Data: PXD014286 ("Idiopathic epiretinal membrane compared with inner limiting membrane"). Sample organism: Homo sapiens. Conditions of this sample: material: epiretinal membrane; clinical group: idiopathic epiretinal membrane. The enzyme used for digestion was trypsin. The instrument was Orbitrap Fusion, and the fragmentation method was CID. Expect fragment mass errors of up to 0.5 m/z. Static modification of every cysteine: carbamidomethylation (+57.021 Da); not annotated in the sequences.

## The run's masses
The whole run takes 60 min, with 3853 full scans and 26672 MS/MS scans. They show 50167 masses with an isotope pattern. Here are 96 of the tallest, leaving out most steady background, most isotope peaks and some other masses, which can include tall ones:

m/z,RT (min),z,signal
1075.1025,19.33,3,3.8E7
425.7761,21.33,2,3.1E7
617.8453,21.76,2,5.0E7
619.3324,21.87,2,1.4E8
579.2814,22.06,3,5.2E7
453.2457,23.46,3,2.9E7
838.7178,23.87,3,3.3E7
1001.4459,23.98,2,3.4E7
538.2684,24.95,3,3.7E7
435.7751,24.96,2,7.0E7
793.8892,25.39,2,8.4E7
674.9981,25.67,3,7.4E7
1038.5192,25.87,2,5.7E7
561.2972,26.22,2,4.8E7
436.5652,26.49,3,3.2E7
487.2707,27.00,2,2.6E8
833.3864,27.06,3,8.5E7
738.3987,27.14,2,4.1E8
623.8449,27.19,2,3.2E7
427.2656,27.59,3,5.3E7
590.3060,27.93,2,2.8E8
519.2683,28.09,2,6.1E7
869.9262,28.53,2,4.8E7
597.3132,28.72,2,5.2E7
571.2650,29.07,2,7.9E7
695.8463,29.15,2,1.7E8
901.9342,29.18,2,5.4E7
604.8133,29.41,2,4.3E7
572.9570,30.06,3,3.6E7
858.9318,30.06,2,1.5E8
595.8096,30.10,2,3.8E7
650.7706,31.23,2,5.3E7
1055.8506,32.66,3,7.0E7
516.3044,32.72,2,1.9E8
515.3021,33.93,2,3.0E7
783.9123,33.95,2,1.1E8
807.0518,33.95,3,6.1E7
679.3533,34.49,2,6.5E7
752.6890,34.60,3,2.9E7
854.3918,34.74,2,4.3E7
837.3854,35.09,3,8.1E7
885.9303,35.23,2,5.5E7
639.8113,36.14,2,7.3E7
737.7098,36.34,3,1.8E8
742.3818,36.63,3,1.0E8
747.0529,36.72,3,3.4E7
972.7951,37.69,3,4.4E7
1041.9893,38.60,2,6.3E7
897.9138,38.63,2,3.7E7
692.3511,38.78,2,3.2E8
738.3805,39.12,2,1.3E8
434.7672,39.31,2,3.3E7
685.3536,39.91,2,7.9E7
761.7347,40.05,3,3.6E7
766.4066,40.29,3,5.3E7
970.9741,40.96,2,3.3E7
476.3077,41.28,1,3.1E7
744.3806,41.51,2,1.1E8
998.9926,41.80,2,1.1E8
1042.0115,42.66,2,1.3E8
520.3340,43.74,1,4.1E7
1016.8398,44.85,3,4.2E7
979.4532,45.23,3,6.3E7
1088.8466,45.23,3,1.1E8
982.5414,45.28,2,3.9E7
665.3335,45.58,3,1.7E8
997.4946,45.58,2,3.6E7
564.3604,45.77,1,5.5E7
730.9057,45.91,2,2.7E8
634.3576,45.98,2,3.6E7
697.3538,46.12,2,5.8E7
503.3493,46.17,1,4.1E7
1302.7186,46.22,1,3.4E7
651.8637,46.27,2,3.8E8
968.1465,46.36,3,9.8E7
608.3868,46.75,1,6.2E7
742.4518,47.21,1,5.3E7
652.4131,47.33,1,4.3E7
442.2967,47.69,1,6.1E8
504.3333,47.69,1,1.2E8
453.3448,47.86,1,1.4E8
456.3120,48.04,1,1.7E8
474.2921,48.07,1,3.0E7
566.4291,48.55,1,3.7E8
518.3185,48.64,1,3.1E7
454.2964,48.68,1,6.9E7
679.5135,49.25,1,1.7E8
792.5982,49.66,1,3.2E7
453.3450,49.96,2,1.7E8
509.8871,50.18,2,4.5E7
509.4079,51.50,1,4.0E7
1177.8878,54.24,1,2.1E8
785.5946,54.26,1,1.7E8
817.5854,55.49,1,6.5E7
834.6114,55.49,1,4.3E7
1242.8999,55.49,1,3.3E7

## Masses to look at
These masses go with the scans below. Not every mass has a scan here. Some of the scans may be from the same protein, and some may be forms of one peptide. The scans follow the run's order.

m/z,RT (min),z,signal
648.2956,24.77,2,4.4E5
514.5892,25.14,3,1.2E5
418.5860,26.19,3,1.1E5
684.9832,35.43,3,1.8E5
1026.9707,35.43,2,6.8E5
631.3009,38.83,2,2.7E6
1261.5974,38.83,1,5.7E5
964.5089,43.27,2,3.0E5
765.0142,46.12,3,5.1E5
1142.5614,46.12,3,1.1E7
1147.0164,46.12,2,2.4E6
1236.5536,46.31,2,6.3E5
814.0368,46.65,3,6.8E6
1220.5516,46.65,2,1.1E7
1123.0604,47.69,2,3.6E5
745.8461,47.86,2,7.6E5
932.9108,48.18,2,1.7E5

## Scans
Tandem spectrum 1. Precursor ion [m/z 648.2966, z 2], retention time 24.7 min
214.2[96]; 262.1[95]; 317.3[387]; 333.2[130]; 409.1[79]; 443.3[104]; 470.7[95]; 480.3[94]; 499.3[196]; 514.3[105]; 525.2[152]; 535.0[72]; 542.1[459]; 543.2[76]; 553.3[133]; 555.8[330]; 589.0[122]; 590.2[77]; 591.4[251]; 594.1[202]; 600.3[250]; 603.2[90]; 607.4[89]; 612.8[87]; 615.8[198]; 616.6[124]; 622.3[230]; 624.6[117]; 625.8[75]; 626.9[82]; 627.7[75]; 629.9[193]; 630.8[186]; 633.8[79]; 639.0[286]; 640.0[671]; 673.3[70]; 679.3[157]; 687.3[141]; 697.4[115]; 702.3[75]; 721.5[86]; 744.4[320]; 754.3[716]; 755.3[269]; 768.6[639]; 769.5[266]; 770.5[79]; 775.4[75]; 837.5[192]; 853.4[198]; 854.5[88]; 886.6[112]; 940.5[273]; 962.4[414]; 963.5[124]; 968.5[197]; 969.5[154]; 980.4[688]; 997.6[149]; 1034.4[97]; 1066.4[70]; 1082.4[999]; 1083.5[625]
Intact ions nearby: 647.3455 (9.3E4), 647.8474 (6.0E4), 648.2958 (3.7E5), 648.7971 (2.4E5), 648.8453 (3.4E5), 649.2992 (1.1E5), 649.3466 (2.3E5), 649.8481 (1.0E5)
Hits: {"NVNDVCNFASR": "99%"}
From: Collagen alpha-3(IV) chain (COL4A3, Q01955)
Matched peaks: 1082.4: y(9), 754.3: y(6), 1083.5: y(9) M+1, 542.1: b(5) or y(9) 2+, 755.3: y(6) M+1, 591.4: y(10) 2+, 594.1: y(5), 853.4: y(7), 968.5: y(8), 969.5: y(8) M+1, 525.2: b(5)-NH3, 333.2: y(3), 443.3: b(4), 1034.4: b(9), 214.2: b(2), 262.1: y(2), 480.3: y(4), 854.5: y(7) M+1, 702.3: b(6)

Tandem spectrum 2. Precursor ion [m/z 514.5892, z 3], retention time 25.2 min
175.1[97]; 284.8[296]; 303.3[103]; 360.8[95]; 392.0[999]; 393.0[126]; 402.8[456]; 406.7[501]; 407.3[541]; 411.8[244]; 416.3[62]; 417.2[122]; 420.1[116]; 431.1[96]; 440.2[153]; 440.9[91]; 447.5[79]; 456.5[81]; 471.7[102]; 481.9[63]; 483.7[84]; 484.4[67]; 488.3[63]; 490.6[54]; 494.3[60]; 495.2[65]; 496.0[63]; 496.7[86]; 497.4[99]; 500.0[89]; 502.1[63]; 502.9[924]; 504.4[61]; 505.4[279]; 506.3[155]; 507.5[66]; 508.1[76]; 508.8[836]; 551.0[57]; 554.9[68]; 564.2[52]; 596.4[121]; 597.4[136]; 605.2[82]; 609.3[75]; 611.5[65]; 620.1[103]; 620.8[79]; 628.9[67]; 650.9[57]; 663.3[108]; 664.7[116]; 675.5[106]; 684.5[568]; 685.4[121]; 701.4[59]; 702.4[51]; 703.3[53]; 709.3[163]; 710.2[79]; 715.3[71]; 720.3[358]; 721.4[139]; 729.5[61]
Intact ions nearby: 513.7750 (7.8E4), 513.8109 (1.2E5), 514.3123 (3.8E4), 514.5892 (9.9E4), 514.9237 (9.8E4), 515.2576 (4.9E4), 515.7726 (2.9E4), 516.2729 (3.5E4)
Hits: {"HGQDLGTLGSCLQR": "99%"}
From: Collagen alpha-3(IV) chain (COL4A3, Q01955)
Matched peaks: 508.8: parent-H2O 3+, 684.5: b(13) 2+, 402.8: b(8)-H2O 2+, 720.3: y(6), 411.8: b(8) 2+, 709.3: b(7), 440.2: b(9) 2+, 721.4: y(6) M+1, 417.2: y(7) 2+, 663.3: y(5), 675.5: b(13)-H2O 2+, 303.3: y(2), 175.1: y(1), 360.8: y(6) 2+, 496.7: y(9) 2+, 483.7: b(10) 2+, 710.2: b(7) M+1, 416.3: y(3)

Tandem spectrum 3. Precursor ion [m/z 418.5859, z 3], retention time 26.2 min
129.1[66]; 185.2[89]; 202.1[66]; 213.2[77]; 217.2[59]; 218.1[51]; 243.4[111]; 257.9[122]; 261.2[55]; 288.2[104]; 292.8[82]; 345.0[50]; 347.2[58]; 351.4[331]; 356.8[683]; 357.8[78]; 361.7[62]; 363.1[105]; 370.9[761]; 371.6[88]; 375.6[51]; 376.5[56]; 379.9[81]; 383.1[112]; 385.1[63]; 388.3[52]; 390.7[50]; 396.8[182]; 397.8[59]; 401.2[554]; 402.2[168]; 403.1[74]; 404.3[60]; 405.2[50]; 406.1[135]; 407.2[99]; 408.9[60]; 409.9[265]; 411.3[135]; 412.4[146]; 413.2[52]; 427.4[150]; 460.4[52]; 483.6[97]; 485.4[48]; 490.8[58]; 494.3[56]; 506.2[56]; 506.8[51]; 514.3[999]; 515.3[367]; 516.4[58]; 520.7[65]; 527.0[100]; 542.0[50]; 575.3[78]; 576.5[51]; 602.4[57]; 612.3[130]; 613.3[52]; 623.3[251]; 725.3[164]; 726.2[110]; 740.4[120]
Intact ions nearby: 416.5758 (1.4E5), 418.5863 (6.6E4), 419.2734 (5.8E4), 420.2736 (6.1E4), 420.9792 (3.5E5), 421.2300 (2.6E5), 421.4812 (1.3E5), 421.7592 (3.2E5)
Hits: {"KPGSCPIILIR": "95%"}
From: Elafin (PI3, P19957)
Matched peaks: 514.3: y(4), 370.9: b(7) 2+, 401.2: y(3), 515.3: y(4) M+1, 402.2: y(3) M+1, 427.4: b(8) 2+, 257.9: y(4) 2+, 740.4: b(7), 363.1: y(6) 2+, 288.2: y(2)

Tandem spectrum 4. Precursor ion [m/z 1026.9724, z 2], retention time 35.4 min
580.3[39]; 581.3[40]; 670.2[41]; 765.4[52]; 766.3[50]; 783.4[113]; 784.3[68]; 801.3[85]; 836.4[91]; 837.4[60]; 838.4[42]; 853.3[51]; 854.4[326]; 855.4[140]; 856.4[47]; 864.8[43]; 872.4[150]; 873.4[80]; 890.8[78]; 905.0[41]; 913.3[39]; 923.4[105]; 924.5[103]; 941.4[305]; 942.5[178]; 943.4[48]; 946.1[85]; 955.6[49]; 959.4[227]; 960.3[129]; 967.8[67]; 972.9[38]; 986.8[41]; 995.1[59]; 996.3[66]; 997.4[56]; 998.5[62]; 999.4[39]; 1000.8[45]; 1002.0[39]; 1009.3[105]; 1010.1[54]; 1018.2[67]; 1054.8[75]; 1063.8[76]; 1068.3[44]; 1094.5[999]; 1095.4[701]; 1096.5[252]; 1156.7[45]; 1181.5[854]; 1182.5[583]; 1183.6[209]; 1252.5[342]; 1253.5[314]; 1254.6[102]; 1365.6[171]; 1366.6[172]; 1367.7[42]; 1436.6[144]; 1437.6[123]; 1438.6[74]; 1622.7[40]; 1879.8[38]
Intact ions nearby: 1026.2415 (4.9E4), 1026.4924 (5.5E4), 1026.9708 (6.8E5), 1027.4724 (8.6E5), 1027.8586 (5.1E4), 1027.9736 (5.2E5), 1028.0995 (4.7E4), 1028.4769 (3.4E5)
Hits: {"GSEGTGQALASPGSCLEEFR": "99%"}
From: Collagen alpha-3(IV) chain (COL4A3, Q01955)
Matched peaks: 1094.5: y(9), 1181.5: y(10), 1095.4: y(9) M+1, 1182.5: y(10) M+1, 1252.5: y(11), 854.4: b(10)-H2O, 1253.5: y(11) M+1, 941.4: b(11)-H2O, 959.4: b(11), 942.5: b(11)-H2O M+1, 1366.6: y(12) M+1, 1365.6: y(12), 872.4: b(10), 1436.6: y(13), 855.4: b(10)-H2O M+1, 960.3: b(11) M+1, 1437.6: y(13) M+1, 783.4: b(9)-H2O, 923.4: y(7)-NH3, 836.4: y(6)-NH3, 801.3: b(9), 946.1: y(18)-H2O 2+, 873.4: b(10) M+1, 998.5: y(19) 2+, 837.4: y(6)-NH3 M+1, 997.4: y(8), 853.3: y(6), 670.2: b(8)-H2O, 580.3: y(4)

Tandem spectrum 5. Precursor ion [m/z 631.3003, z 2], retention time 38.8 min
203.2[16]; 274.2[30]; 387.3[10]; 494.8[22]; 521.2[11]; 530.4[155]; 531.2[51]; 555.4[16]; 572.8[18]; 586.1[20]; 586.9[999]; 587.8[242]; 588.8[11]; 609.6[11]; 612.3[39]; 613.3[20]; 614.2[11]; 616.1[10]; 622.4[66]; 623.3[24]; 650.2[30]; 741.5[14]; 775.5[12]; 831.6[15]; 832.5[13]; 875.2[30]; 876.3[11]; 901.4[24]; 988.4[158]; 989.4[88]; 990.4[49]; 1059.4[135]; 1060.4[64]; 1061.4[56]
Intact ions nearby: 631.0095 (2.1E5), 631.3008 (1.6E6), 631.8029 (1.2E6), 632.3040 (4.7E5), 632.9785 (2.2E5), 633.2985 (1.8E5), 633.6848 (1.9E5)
Hits: {"CTVCEGPAIAIA": "99%"}
From: Collagen alpha-3(IV) chain (COL4A3, Q01955)
Matched peaks: 988.4: b(9), 1059.4: b(10), 989.4: b(9) M+1, 622.4: parent-H2O 2+, 1060.4: b(10) M+1, 612.3: y(7), 274.2: y(3), 650.2: b(5), 875.2: b(8), 901.4: y(9), 613.3: y(7) M+1, 876.3: b(8) M+1

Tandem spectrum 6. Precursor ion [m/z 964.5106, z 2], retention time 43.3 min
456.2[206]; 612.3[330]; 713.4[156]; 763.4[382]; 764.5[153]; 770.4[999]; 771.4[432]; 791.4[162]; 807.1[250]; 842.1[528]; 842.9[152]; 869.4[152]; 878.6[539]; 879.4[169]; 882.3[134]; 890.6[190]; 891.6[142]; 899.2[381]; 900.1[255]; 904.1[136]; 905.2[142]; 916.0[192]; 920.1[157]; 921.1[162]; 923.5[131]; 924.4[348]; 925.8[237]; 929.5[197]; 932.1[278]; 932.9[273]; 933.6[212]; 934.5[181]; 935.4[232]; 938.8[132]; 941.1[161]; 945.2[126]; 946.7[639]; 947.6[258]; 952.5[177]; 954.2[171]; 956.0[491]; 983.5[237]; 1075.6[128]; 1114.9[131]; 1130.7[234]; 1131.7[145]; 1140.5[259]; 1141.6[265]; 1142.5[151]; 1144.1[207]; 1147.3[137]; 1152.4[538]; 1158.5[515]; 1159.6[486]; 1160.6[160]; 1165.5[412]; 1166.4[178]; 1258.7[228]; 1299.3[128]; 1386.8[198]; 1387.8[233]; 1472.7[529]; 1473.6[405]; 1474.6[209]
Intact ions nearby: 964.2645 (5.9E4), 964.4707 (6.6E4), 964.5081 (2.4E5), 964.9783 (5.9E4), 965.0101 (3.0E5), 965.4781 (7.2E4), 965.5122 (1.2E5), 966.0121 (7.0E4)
Hits: {"WELLQQM[+15.9949]NVGTRPINL": "99%"}
From: Keratin, type II cytoskeletal 2 epidermal (KRT2, P35908) (or a close relative), a common contaminant
Matched peaks: 770.4: y(7), 1472.7: b(12), 842.1: b(14) 2+, 1158.5: b(9), 956.0: parent-H2O 2+, 771.4: y(7) M+1, 1473.6: b(12) M+1, 899.2: b(15) 2+, 612.3: y(5), 1141.6: b(9)-NH3, 1140.5: b(9)-H2O, 807.1: y(14) 2+, 983.5: y(9), 1130.7: y(10), 1258.7: y(11), 456.2: y(4), 1386.8: y(12), 713.4: y(6), 869.4: y(8), 1142.5: b(9)-NH3 M+1, 1131.7: y(10) M+1

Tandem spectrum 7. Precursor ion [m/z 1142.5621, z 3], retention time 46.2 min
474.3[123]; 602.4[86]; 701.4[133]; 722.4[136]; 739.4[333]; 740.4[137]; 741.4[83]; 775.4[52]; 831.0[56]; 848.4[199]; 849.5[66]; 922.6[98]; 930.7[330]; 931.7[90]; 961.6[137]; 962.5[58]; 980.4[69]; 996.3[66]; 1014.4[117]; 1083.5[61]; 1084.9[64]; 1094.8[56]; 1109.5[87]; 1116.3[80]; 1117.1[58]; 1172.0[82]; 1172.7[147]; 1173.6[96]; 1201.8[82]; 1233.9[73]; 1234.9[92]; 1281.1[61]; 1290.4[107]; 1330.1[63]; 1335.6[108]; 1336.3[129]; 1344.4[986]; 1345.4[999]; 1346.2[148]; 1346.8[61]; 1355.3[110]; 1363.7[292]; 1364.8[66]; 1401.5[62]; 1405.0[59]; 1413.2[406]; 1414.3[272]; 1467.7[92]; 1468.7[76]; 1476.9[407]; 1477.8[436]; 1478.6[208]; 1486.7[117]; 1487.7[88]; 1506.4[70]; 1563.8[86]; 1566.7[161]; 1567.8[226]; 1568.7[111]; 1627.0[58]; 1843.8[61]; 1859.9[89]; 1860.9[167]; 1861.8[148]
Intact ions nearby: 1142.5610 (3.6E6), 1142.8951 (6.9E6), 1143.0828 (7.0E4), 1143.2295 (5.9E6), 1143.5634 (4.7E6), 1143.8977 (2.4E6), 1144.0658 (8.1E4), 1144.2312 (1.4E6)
Hits: {"HSQTTAIPSCPEGTVPLYSGFSFLFVQGNQR": "90%"}
From: Collagen alpha-3(IV) chain (COL4A3, Q01955)
Matched peaks: 1344.4: y(24) 2+, 1477.8: y(27)-H2O 2+, 1476.9: b(27) 2+, 1413.2: b(26) 2+, 739.4: b(7), 930.7: y(16) 2+, 848.4: y(7), 1566.7: b(15), 740.4: b(7) M+1, 961.6: y(8) or b(18)-H2O 2+, 722.4: b(7)-NH3, 701.4: y(6), 474.3: y(4), 1486.7: y(13) or y(27) 2+, 1014.4: b(19) 2+, 1467.7: b(14), 1859.9: y(16), 602.4: y(5), 1172.0: y(21) 2+, 1116.3: b(21) 2+, 849.5: y(7) M+1, 1083.5: b(10)

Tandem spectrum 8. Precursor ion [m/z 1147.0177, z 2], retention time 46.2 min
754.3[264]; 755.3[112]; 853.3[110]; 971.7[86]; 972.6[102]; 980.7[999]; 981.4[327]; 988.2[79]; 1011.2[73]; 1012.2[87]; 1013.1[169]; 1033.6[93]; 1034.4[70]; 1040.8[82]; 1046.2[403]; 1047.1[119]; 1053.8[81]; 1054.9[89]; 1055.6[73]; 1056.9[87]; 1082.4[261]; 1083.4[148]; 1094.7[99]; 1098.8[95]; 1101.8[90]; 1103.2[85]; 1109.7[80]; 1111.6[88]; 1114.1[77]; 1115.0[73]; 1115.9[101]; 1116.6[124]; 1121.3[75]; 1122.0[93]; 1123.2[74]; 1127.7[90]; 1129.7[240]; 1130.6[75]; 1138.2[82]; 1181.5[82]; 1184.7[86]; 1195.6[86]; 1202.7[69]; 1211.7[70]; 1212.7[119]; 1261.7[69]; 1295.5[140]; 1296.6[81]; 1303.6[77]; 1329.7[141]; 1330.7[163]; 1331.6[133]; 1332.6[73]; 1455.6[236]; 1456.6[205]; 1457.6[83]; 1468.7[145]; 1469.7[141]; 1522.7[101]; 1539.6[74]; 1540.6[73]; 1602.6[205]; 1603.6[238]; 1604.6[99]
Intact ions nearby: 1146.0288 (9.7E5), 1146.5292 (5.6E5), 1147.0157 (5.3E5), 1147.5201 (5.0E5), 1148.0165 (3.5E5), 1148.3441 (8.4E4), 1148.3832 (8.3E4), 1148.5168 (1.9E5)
Relative to scan 1, this peptide measures about 997.44 Da heavier. Recurring here: that scan's y(6), y(7) and y(9). Shifted by that mass: scan 1's b(2) to 1211.7 (b(10) here).
Hits: {"TTMPFLFCNVNDVCNFASR": "99%"}
From: Collagen alpha-3(IV) chain (COL4A3, Q01955)
Matched peaks: 980.7: y(16) 2+, 1046.2: y(17) 2+, 754.3: y(6), 1082.4: y(9), 1603.6: y(13) M+1, 1455.6: y(12), 1456.6: y(12) M+1, 1602.6: y(13), 1083.4: y(9) M+1, 1295.5: y(11), 755.3: y(6) M+1, 853.3: y(7), 1522.7: b(13)-NH3, 1138.2: parent-H2O 2+, 1181.5: y(10), 1296.6: y(11) M+1, 1539.6: b(13), 1540.6: b(13) M+1, 1211.7: b(10)

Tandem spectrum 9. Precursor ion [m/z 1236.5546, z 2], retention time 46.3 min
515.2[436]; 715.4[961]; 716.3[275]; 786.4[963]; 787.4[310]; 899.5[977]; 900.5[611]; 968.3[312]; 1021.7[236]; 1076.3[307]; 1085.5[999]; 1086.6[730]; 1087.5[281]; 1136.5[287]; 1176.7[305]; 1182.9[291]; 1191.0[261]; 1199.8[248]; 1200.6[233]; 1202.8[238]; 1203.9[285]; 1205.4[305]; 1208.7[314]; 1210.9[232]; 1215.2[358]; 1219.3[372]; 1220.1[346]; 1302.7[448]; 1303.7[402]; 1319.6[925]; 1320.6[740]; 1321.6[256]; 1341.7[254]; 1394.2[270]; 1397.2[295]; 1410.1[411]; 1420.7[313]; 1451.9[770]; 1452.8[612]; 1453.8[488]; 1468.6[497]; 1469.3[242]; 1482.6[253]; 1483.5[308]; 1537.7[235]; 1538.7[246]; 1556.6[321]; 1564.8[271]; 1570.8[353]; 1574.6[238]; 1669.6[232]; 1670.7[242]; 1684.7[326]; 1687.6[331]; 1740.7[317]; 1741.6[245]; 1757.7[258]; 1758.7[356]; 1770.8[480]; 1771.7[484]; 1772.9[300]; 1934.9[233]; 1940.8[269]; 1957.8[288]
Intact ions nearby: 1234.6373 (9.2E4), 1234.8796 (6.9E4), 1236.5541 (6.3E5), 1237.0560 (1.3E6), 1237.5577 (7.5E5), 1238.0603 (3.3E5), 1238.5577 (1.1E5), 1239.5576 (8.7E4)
Hits: {"TCNYYSNSYSFWLASLNPER": "90%"}
From: Collagen alpha-3(IV) chain (COL4A3, Q01955)
Matched peaks: 1085.5: y(9), 899.5: y(8), 786.4: y(7), 715.4: y(6), 1319.6: y(11), 1320.6: y(11) M+1, 1086.6: y(9) M+1, 900.5: y(8) M+1, 1771.7: y(15) M+1, 1770.8: y(15), 515.2: y(4), 1740.7: b(14)-NH3, 787.4: y(7) M+1, 1957.8: b(16), 716.3: y(6) M+1, 1940.8: b(16)-NH3, 1757.7: b(14), 1482.6: y(12), 1741.6: b(14)-NH3 M+1, 1670.7: b(13)-NH3 M+1, 1669.6: b(13)-NH3

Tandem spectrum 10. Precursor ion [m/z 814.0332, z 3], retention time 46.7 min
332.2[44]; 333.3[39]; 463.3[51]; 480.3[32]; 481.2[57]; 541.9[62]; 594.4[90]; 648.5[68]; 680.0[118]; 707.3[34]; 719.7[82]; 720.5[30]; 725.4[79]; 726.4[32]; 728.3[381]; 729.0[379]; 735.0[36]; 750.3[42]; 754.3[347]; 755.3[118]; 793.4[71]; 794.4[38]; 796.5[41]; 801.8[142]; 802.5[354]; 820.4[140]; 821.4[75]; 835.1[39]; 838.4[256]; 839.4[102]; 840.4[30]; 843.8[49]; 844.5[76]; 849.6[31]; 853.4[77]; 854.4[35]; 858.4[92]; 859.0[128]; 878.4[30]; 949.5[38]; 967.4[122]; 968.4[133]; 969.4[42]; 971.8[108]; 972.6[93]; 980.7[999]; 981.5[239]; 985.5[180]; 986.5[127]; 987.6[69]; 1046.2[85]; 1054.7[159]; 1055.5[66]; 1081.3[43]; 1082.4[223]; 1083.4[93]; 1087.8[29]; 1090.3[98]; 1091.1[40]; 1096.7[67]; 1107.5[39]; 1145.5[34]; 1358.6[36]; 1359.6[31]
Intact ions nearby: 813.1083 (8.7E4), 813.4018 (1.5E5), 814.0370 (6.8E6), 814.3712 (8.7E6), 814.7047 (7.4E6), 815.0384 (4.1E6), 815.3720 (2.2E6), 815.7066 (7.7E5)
Relative to scan 8, the neutral mass is about 147.06 Da heavier. The peaks in common include that scan's y(6), y(7), y(9), y(16) 2+ and y(17) 2+. Shifted by that mass: that scan's b(10) to 1358.6 (b(11) here).
Hits: {"FTTMPFLFCNVNDVCNFASR": "99%"}
From: Collagen alpha-3(IV) chain (COL4A3, Q01955)
Matched peaks: 980.7: y(16) 2+, 728.3: y(12) 2+, 754.3: y(6), 838.4: b(7), 1082.4: y(9), 985.5: b(8), 1054.7: b(17) 2+, 801.8: y(13) 2+, 820.4: b(7)-H2O, 968.4: y(8), 986.5: b(8) M+1, 967.4: b(8)-H2O, 755.3: y(6) M+1, 680.0: b(11) 2+, 839.4: b(7) M+1, 1090.3: b(18) 2+, 1083.4: y(9) M+1, 858.4: y(14) 2+, 594.4: y(5), 1046.2: y(17) 2+, 725.4: b(6), 853.4: y(7), 821.4: b(7)-H2O M+1, 648.5: y(11) 2+, 1096.7: y(18) 2+, 541.9: y(9) 2+, 481.2: b(4), 332.2: b(3)-H2O, 969.4: y(8) M+1, 1358.6: b(11), 854.4: y(7) M+1, 1145.5: b(9), 707.3: b(6)-H2O, 480.3: y(4), 726.4: b(6) M+1, 1359.6: b(11) M+1

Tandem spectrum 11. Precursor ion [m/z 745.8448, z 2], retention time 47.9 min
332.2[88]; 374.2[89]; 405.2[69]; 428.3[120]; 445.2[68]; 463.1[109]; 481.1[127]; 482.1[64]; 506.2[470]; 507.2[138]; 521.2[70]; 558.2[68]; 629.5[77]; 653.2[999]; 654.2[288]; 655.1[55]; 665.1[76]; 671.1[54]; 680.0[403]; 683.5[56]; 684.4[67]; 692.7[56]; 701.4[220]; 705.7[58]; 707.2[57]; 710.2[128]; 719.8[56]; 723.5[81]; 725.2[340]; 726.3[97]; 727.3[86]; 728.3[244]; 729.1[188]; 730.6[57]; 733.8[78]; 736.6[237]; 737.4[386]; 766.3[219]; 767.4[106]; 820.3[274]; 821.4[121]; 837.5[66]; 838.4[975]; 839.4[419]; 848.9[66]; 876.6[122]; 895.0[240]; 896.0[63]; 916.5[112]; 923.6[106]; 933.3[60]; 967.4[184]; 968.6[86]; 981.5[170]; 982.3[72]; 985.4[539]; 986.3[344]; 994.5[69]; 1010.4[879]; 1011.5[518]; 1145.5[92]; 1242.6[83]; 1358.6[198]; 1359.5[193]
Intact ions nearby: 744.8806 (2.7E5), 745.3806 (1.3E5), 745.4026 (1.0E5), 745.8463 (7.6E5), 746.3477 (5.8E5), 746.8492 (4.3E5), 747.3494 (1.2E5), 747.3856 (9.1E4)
Relative to scan 10, the neutral mass is about 949.40 Da lighter. Shared peaks include scan 10's b(4), b(6), b(7), b(8), b(9) and b(11).
Hits: {"FTTMPFLFCNVN": "99%"}
From: Collagen alpha-3(IV) chain (COL4A3, Q01955)
Matched peaks: 653.2: y(5), 838.4: b(7), 1010.4: y(8), 985.4: b(8), 1011.5: y(8) M+1, 506.2: y(4), 839.4: b(7) M+1, 986.3: b(8) M+1, 725.2: b(6), 654.2: y(5) M+1, 820.3: b(7)-H2O, 736.6: parent-H2O 2+, 766.3: y(6), 1358.6: b(11), 1359.5: b(11) M+1, 967.4: b(8)-H2O, 507.2: y(4) M+1, 481.1: b(4), 821.4: b(7)-H2O M+1, 463.1: b(4)-H2O, 767.4: y(6) M+1, 726.3: b(6) M+1, 1145.5: b(9), 332.2: b(3)-H2O, 968.6: b(8)-H2O M+1, 1242.6: y(10), 707.2: b(6)-H2O

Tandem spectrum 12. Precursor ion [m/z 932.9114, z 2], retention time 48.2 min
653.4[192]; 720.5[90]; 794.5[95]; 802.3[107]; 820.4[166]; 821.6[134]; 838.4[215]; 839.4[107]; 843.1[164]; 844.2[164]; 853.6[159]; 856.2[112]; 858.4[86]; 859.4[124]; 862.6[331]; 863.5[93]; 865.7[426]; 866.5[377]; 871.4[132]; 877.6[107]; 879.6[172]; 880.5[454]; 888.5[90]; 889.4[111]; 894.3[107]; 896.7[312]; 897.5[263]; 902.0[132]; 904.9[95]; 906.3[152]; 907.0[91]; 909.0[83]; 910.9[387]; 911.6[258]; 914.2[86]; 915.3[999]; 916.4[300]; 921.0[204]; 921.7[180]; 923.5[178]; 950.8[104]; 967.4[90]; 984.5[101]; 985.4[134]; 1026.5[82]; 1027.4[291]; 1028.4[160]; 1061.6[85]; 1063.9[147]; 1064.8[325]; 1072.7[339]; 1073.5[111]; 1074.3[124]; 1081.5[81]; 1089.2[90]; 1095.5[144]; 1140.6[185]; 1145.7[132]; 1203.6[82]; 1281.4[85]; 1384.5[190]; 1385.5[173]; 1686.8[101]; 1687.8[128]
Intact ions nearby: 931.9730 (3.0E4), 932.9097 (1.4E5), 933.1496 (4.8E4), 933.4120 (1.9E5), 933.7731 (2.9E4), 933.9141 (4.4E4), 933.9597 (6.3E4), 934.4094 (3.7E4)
Compared with scan 11, this peptide measures about 374.13 Da heavier. Recurring here: that scan's b(7), b(8) and b(9). Moved by the same mass: scan 11's y(4) to 880.5 (y(7) here), y(5) to 1027.4 (y(8) here), y(6) to 1140.6 (y(9) here), y(8) to 1384.5 (y(11) here).
Hits: {"FTTMPFLFCNVNDVC": "90%"}
From: Collagen alpha-3(IV) chain (COL4A3, Q01955)
Matched peaks: 880.5: y(7), 1027.4: y(8), 838.4: b(7), 1384.5: y(11), 1140.6: y(9), 1385.5: y(11) M+1, 820.4: b(7)-H2O, 1028.4: y(8) M+1, 985.4: b(8), 1145.7: b(9), 1687.8: b(14) M+1, 839.4: b(7) M+1, 1686.8: b(14), 967.4: b(8)-H2O, 720.5: y(6)

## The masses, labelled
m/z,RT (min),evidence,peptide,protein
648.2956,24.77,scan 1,NVNDVCNFASR,COL4A3
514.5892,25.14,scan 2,HGQDLGTLGSCLQR,COL4A3
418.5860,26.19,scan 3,KPGSCPIILIR,PI3
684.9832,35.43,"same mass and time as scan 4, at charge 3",GSEGTGQALASPGSCLEEFR,COL4A3
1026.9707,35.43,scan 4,GSEGTGQALASPGSCLEEFR,COL4A3
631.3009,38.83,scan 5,CTVCEGPAIAIA,COL4A3
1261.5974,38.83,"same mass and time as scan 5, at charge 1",CTVCEGPAIAIA,COL4A3
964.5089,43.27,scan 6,WELLQQM[+15.9949]NVGTRPINL,"KRT2 (or a close relative), a contaminant"
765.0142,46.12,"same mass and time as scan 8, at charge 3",TTMPFLFCNVNDVCNFASR,COL4A3
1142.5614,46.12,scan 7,HSQTTAIPSCPEGTVPLYSGFSFLFVQGNQR,COL4A3
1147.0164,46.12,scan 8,TTMPFLFCNVNDVCNFASR,COL4A3
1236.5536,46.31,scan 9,TCNYYSNSYSFWLASLNPER,COL4A3
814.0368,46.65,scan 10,FTTMPFLFCNVNDVCNFASR,COL4A3
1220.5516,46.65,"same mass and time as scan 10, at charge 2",FTTMPFLFCNVNDVCNFASR,COL4A3
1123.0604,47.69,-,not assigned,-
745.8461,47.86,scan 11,FTTMPFLFCNVN,COL4A3
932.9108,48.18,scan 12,FTTMPFLFCNVNDVC,COL4A3

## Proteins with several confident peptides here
- Scans 1, 2, 4, 5, 7, 8, 9, 10, 11 and 12: 10 peptides of Collagen alpha-3(IV) chain (COL4A3, Q01955). These scans cover residues 1451-1481, 1483-1516, 1548-1559, 1590-1609 and 1621-1640 of its 1670 residues.